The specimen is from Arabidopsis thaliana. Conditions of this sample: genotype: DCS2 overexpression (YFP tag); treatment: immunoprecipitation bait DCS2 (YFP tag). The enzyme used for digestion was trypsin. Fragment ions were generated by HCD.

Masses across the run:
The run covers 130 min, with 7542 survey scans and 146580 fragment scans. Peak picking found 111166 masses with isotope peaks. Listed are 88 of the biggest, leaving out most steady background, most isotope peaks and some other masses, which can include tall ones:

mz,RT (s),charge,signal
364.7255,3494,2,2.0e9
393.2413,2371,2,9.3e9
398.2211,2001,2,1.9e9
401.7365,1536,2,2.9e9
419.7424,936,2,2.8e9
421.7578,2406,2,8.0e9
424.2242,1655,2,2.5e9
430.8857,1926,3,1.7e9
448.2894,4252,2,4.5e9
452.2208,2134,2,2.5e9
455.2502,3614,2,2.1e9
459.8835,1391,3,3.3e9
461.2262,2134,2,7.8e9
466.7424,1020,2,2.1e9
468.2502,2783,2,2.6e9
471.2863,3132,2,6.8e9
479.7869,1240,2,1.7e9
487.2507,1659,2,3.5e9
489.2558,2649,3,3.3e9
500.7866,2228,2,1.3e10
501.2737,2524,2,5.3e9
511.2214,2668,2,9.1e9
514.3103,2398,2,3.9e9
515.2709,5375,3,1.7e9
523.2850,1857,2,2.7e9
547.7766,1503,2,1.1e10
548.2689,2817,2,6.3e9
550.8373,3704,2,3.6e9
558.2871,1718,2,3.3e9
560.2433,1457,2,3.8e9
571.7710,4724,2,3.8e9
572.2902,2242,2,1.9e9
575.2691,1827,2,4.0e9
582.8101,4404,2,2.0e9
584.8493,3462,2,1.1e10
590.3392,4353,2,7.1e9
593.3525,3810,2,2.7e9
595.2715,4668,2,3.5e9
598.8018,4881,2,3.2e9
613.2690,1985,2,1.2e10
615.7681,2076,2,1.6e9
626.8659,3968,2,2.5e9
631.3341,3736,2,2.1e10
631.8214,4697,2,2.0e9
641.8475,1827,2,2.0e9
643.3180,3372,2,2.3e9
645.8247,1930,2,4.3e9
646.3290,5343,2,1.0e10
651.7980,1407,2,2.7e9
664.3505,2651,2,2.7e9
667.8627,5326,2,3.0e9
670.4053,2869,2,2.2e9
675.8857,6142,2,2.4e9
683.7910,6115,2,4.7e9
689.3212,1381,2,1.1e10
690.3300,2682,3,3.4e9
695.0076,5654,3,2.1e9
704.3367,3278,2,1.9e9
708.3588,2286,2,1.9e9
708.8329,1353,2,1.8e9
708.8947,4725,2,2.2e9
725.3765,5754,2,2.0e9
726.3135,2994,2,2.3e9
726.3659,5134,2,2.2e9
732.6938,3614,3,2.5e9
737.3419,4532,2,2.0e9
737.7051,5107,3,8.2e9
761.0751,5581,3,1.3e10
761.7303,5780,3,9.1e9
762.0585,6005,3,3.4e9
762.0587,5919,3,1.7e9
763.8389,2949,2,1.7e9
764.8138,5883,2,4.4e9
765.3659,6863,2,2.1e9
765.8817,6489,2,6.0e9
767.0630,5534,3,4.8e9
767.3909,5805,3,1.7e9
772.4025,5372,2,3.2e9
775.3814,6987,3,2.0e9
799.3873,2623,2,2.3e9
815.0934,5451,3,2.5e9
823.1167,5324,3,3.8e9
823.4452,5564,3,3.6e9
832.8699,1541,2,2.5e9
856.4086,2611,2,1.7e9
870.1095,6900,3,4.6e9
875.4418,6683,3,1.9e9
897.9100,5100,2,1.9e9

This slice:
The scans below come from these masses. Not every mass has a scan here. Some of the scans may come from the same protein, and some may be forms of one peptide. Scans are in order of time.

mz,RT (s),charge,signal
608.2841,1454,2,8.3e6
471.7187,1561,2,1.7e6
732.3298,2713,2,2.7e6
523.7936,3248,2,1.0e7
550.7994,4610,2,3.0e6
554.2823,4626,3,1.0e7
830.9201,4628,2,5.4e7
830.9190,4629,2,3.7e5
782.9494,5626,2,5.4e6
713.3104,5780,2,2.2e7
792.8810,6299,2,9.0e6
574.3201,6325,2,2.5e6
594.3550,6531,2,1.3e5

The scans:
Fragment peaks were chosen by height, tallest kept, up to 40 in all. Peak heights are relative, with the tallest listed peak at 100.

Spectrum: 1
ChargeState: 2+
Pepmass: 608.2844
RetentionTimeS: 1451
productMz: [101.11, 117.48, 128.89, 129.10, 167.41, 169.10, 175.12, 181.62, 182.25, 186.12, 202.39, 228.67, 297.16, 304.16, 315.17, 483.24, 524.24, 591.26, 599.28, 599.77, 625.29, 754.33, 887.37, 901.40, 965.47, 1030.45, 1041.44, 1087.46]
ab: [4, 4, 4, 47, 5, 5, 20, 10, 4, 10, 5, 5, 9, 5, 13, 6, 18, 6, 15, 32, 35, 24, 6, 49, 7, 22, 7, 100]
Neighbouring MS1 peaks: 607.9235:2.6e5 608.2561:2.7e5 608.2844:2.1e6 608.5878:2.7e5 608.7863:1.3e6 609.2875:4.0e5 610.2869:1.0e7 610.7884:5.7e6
Assignments:
| m/z | ion |
|---|---|
| 101.11 | a(1) |
| 169.10 | b(2)-17 |
| 175.12 | y(1) |
| 186.12 | b(2) |
| 297.16 | b(3)-18 |
| 304.16 | y(2) |
| 315.17 | b(3) |
| 524.24 | y(4) |
| 599.28 | precursor-18^2 |
| 599.77 | precursor-17^2 |
| 625.29 | y(5) |
| 754.33 | y(6) |
| 901.40 | y(7) |
| 1030.45 | y(8) |
| 1041.44 | b(9) |
| 1087.46 | y(9) |
Shortlist:
  KGEFETGYER [almost certain]

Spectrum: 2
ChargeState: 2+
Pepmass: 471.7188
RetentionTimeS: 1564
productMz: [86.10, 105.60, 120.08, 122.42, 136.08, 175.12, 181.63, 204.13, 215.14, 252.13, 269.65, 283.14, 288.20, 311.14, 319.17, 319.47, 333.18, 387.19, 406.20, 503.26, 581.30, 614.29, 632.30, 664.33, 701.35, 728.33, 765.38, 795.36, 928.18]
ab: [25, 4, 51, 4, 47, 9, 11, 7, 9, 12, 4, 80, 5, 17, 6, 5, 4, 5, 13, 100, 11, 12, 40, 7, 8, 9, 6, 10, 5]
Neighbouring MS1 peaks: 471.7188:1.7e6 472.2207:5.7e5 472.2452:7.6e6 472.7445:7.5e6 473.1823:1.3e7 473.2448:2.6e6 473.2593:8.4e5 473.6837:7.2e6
Assignments:
| m/z | ion |
|---|---|
| 120.08 | F immonium |
| 136.08 | Y immonium |
| 175.12 | y(1) |
| 252.13 | y(5)^2 |
| 283.14 | a(2) |
| 311.14 | b(2) |
| 319.17 | y(3) |
| 406.20 | y(4) |
| 503.26 | y(5) |
| 614.29 | y(6)-18 |
| 632.30 | y(6) |
| 795.36 | y(7) |
Shortlist:
  FYEPSSGR [almost certain]

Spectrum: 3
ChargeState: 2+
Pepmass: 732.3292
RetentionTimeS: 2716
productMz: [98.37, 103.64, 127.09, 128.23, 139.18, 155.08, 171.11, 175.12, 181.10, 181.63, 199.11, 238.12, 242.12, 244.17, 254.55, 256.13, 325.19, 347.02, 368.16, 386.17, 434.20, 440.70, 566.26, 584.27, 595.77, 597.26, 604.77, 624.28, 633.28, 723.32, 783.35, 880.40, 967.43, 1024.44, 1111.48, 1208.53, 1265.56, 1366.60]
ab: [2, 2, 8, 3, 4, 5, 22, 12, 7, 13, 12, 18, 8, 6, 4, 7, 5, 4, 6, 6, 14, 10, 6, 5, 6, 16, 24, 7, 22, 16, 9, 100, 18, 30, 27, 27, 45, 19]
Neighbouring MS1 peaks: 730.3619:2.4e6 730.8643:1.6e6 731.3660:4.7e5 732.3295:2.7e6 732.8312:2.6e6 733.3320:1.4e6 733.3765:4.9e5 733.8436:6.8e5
Assignments:
| m/z | ion |
|---|---|
| 127.09 | internal GP-28 |
| 155.08 | internal GP |
| 171.11 | a(2) |
| 175.12 | y(1) |
| 181.10 | b(2)-18 |
| 199.11 | b(2) |
| 238.12 | b(3)-18 |
| 242.12 | internal GPS |
| 256.13 | b(3) |
| 434.20 | y(4) |
| 440.70 | y(7)^2 |
| 566.26 | b(7)-18 |
| 584.27 | b(7) |
| 595.77 | y(11)-18^2 |
| 597.26 | y(5) |
| 604.77 | y(11)^2 |
| 624.28 | y(12)-18^2 |
| 633.28 | y(12)^2 |
| 723.32 | precursor-18^2 |
| 783.35 | y(6) |
| 880.40 | y(7) |
| 967.43 | y(8) |
| 1024.44 | y(9) |
| 1111.48 | y(10) |
| 1208.53 | y(11) |
| 1265.56 | y(12) |
| 1366.60 | y(13) |
Shortlist:
  PTGPSGSPWYGSDR [almost certain]

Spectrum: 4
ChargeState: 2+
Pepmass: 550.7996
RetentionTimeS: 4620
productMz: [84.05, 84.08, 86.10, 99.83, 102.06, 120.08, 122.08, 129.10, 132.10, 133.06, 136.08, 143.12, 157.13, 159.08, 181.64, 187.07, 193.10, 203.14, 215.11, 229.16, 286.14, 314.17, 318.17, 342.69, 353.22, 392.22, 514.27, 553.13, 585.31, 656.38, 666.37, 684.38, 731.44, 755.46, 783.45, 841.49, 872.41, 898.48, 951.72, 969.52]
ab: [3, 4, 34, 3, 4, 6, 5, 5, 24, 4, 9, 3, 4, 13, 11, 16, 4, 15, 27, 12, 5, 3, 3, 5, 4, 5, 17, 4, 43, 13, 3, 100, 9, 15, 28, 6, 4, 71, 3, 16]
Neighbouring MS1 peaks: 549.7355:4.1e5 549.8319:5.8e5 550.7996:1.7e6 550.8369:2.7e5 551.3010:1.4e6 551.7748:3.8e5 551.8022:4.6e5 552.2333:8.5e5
Assignments:
| m/z | ion |
|---|---|
| 84.05 | E-18 immonium |
| 86.10 | L/I immonium |
| 102.06 | E immonium |
| 132.10 | y(1) |
| 159.08 | internal DA-28 |
| 187.07 | internal DA |
| 203.14 | y(2) |
| 215.11 | internal VD |
| 286.14 | internal DAV |
| 318.17 | y(3) |
| 342.69 | b(6)^2 |
| 392.22 | b(7)^2 |
| 514.27 | b(4) |
| 585.31 | b(5) |
| 656.38 | a(6) |
| 666.37 | b(6)-18 |
| 684.38 | b(6) |
| 755.46 | a(7) |
| 783.45 | b(7) |
| 898.48 | b(8) |
| 969.52 | b(9) |
Shortlist:
  RIEDAVVDAL [almost certain]

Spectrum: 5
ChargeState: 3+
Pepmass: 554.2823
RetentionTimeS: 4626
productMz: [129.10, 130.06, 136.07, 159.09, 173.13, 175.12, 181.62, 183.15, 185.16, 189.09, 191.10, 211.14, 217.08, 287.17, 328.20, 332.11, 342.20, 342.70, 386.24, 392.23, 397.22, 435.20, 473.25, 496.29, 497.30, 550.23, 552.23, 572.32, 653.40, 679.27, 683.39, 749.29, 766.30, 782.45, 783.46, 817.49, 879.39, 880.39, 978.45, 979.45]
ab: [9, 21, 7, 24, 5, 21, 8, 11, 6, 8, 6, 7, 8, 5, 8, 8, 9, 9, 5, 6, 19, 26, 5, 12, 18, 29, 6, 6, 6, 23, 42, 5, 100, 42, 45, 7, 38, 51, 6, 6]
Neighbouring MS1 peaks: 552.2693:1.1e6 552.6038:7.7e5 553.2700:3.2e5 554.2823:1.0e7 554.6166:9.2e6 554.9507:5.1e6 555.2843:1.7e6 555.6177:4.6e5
Assignments:
| m/z | ion |
|---|---|
| 159.09 | W immonium |
| 175.12 | y(1) |
| 183.15 | internal PI-28 |
| 189.09 | internal SE-28 |
| 211.14 | internal PI |
| 217.08 | internal SE |
| 287.17 | b(3) |
| 332.11 | internal SED |
| 342.20 | b(6)^2 |
| 397.22 | internal PIW |
| 435.20 | y(3) |
| 496.29 | internal PIWV |
| 550.23 | y(4) |
| 679.27 | y(5) |
| 683.39 | b(6) |
| 766.30 | y(6) |
| 782.45 | b(7) |
| 879.39 | y(7) |
| 978.45 | y(8) |
| 979.45 | y(8) iso1 |
Shortlist:
  TGKPIWVISEDMER [almost certain]

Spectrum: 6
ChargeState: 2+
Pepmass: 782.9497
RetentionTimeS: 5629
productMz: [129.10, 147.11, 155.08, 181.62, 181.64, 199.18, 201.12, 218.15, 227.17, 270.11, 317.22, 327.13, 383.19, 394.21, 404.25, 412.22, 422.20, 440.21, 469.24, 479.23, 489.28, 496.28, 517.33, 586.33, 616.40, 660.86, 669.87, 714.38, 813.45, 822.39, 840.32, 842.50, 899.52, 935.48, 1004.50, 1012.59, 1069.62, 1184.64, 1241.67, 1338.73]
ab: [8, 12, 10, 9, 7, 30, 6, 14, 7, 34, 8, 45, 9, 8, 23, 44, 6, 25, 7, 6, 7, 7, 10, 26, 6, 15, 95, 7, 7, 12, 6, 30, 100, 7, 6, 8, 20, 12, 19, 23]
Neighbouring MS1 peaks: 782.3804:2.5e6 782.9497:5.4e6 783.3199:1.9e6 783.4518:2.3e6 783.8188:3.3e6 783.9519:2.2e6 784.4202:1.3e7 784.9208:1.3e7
Assignments:
| m/z | ion |
|---|---|
| 129.10 | y(1)-18 |
| 147.11 | y(1) |
| 155.08 | internal PG |
| 199.18 | a(2) |
| 201.12 | y(2)-17 |
| 218.15 | y(2) |
| 227.17 | b(2) |
| 270.11 | internal PGD |
| 317.22 | y(3) |
| 327.13 | internal PGDG |
| 383.19 | internal LPGD |
| 404.25 | y(4) |
| 440.21 | internal PGDGI |
| 496.28 | b(5) |
| 517.33 | y(5) |
| 616.40 | y(6) |
| 660.86 | y(14)-18^2 |
| 669.87 | y(14)^2 |
| 842.50 | y(8) |
| 899.52 | y(9) |
| 1012.59 | y(10) |
| 1069.62 | y(11) |
| 1184.64 | y(12) |
| 1241.67 | y(13) |
| 1338.73 | y(14) |
Shortlist:
  LLPGDGIGPEVISVAK [almost certain]

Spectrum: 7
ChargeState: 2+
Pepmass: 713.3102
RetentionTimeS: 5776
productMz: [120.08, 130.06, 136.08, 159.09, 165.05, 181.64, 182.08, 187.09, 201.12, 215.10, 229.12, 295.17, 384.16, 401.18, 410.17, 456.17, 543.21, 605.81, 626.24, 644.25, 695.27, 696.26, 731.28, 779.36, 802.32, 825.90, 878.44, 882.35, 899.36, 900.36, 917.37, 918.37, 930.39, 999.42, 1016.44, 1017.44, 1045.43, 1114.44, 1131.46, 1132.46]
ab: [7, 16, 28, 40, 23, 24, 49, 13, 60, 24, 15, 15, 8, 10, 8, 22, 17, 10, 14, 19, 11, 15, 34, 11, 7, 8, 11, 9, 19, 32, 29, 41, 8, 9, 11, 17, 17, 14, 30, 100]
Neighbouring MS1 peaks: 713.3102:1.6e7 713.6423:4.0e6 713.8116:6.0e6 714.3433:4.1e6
Assignments:
| m/z | ion |
|---|---|
| 136.08 | Y immonium |
| 159.09 | W immonium |
| 182.08 | y(1) |
| 295.17 | y(2) |
| 401.18 | internal WVD |
| 410.17 | b(5)-18 |
| 456.17 | internal PGEGD |
| 543.21 | b(6) |
| 626.24 | b(7)-18 |
| 644.25 | b(7) |
| 731.28 | b(8) |
| 899.36 | b(9)-18 |
| 917.37 | b(9) |
| 1016.44 | b(10) |
| 1131.46 | b(11) |
Shortlist:
  SPGEGDTSWVDIY [almost certain]

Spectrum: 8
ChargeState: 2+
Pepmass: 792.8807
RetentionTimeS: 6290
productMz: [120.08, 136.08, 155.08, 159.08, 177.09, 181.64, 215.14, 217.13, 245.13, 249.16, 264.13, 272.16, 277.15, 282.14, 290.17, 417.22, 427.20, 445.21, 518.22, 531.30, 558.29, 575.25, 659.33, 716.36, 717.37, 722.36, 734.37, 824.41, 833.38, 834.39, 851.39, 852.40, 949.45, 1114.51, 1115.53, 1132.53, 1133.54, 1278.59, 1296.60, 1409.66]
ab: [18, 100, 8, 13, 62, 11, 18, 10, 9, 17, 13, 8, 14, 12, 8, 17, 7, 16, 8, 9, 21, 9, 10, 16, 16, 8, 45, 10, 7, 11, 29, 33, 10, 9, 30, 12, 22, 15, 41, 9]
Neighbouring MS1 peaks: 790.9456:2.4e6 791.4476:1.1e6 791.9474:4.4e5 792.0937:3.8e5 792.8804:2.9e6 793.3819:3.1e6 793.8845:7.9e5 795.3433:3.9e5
Assignments:
| m/z | ion |
|---|---|
| 120.08 | F immonium |
| 136.08 | Y immonium |
| 155.08 | internal GP |
| 159.08 | y(2)-18 |
| 177.09 | y(2) |
| 215.14 | internal LT |
| 217.13 | internal PF-28 |
| 245.13 | internal PF |
| 249.16 | a(2) |
| 264.13 | internal PPS-18 |
| 272.16 | y(3)-18 |
| 277.15 | b(2) |
| 282.14 | internal PPS |
| 290.17 | y(3) |
| 445.21 | internal PPSY |
| 518.22 | internal PFSGE |
| 558.29 | internal PPSYL |
| 716.36 | y(7)-18 |
| 722.36 | b(7) |
| 734.37 | y(7) |
| 833.38 | b(8)-18 |
| 851.39 | b(8) |
| 1114.51 | b(11)-18 |
| 1132.53 | b(11) |
Shortlist:
  YLGPFSGEPPSYLTG [highly likely]

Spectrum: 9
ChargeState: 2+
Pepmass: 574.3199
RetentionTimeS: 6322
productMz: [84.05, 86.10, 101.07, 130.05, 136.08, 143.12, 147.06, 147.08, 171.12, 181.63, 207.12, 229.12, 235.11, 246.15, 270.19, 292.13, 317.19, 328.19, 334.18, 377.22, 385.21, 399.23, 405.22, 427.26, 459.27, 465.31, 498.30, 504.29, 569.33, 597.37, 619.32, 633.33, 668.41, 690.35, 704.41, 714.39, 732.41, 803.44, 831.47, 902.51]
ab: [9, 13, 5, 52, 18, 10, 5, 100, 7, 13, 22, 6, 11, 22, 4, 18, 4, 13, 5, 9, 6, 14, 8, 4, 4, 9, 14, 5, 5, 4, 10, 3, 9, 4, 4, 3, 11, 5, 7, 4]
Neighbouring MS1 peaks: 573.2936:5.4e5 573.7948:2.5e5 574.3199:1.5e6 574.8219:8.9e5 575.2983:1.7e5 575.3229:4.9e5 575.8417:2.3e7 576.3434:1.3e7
Assignments:
| m/z | ion |
|---|---|
| 84.05 | Q-17 immonium |
| 86.10 | L/I immonium |
| 101.07 | Q immonium |
| 130.05 | y(1)-17 |
| 136.08 | Y immonium |
| 143.12 | internal GI-28 |
| 147.08 | y(1) |
| 171.12 | internal GI |
| 207.12 | a(2) |
| 229.12 | y(2)-17 |
| 235.11 | b(2) |
| 246.15 | y(2) |
| 270.19 | internal GIV |
| 292.13 | b(3) |
| 317.19 | y(3) |
| 328.19 | internal IVD |
| 334.18 | internal YGI |
| 377.22 | a(4) |
| 385.21 | internal GIVD |
| 399.23 | y(4)-17 |
| 405.22 | b(4) |
| 427.26 | internal VDLV |
| 504.29 | b(5) |
| 619.32 | b(6) |
| 704.41 | a(7) |
| 714.39 | b(7)-18 |
| 732.41 | b(7) |
| 831.47 | b(8) |
| 902.51 | b(9) |
Shortlist:
  AYGIVDLVAVQ [almost certain]

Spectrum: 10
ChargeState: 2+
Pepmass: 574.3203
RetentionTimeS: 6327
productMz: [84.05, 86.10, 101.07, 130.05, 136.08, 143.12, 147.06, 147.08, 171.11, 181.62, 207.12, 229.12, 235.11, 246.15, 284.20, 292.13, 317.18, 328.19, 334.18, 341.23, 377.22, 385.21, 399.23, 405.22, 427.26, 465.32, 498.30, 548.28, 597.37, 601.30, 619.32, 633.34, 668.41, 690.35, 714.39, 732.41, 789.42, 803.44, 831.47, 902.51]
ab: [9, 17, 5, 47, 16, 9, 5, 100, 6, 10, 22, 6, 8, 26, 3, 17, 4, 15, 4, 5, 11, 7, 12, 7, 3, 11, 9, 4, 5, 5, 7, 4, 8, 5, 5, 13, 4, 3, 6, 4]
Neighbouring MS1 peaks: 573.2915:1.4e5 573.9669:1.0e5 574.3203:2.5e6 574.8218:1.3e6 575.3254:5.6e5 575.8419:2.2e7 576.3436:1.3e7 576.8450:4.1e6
Same precursor as scan 9 and at about the same time. The peaks in common include scan 9's b(4), b(6), b(7), b(8), b(9), y(1), y(2) and y(3).
Assignments:
| m/z | ion |
|---|---|
| 84.05 | Q-17 immonium |
| 86.10 | L/I immonium |
| 101.07 | Q immonium |
| 130.05 | y(1)-17 |
| 136.08 | Y immonium |
| 143.12 | internal GI-28 |
| 147.08 | y(1) |
| 171.11 | internal GI |
| 207.12 | a(2) |
| 229.12 | y(2)-17 |
| 235.11 | b(2) |
| 246.15 | y(2) |
| 284.20 | internal LVA |
| 292.13 | b(3) |
| 317.18 | y(3) |
| 328.19 | internal IVD |
| 334.18 | internal YGI |
| 377.22 | a(4) |
| 385.21 | internal GIVD |
| 399.23 | y(4)-17 |
| 405.22 | b(4) |
| 427.26 | internal VDLV |
| 601.30 | b(6)-18 |
| 619.32 | b(6) |
| 714.39 | b(7)-18 |
| 732.41 | b(7) |
| 831.47 | b(8) |
| 902.51 | b(9) |
Shortlist:
  AYGIVDLVAVQ [almost certain]

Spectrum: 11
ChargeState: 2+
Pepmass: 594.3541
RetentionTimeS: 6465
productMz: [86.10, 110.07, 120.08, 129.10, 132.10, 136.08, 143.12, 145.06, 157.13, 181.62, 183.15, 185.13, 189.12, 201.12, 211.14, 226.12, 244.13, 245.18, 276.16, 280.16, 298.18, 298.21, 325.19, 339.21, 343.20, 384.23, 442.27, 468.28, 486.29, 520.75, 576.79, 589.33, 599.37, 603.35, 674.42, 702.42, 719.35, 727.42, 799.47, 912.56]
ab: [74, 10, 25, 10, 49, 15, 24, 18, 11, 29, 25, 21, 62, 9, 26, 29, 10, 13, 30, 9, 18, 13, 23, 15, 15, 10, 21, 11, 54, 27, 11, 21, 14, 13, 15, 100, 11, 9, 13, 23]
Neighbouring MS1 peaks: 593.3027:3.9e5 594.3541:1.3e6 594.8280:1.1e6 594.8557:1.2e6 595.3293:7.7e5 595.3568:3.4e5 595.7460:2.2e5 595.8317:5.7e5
Assignments:
| m/z | ion |
|---|---|
| 86.10 | L/I immonium |
| 120.08 | F immonium |
| 132.10 | y(1) |
| 145.06 | internal SG |
| 183.15 | internal LP-28 |
| 189.12 | y(2) |
| 201.12 | internal IS |
| 211.14 | internal LP |
| 226.12 | b(2)-18 |
| 244.13 | b(2) |
| 276.16 | y(3) |
| 280.16 | internal PIS-18 |
| 298.18 | internal PIS |
| 325.19 | b(3)-18 |
| 343.20 | b(3) |
| 442.27 | b(4) |
| 468.28 | y(5)-18 |
| 486.29 | y(5) |
| 589.33 | b(5) |
| 599.37 | y(6) |
| 674.42 | a(6) |
| 702.42 | b(6) |
| 799.47 | b(7) |
| 912.56 | b(8) |
Shortlist:
  KDVVFLPISGL [almost certain]

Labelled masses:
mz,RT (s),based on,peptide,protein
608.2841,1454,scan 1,KGEFETGYER,T10O22.4 (Q9LM39)
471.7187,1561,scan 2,FYEPSSGR,ABCB1
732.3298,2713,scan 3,PTGPSGSPWYGSDR,a variant or close relative of LHCB1.1
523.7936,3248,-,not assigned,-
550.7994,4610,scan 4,RIEDAVVDAL,IMDH1
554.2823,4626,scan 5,TGKPIWVISEDMER,clpP1
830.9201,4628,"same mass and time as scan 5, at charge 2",TGKPIWVISEDMER,clpP1
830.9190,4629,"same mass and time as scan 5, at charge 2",TGKPIWVISEDMER,clpP1
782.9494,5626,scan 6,LLPGDGIGPEVISVAK,IMDH1 (or a close relative)
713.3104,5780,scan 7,SPGEGDTSWVDIY,clpP1
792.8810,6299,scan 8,YLGPFSGEPPSYLTG,a variant or close relative of LHCB1.1
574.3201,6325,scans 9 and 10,AYGIVDLVAVQ,clpP1
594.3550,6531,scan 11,KDVVFLPISGL,T10O22.4 (Q9LM39)

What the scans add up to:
- Scans 1 and 11: 2 peptides of T10O22.4 (Q9LM39). These scans cover residues 252-261 and 319-329 of its 615 residues.
- Scans 3 and 8: 2 peptides of Chlorophyll a-b binding protein 2, chloroplastic (LHCB1.1, P0CJ48) or of its close relatives.
- Scans 4 and 6: 2 peptides of 3-isopropylmalate dehydrogenase 1, chloroplastic (IMDH1, Q9FMT1). These scans cover residues 51-66 and 362-371 of its 409 residues. 1 of the peptides could also come from a close relative.
- Scans 5, 7, 9 and 10: 3 peptides of Chloroplastic ATP-dependent Clp protease proteolytic subunit 1 (clpP1, P56772). These scans cover residues 12-24, 162-175 and 186-196 of its 196 residues.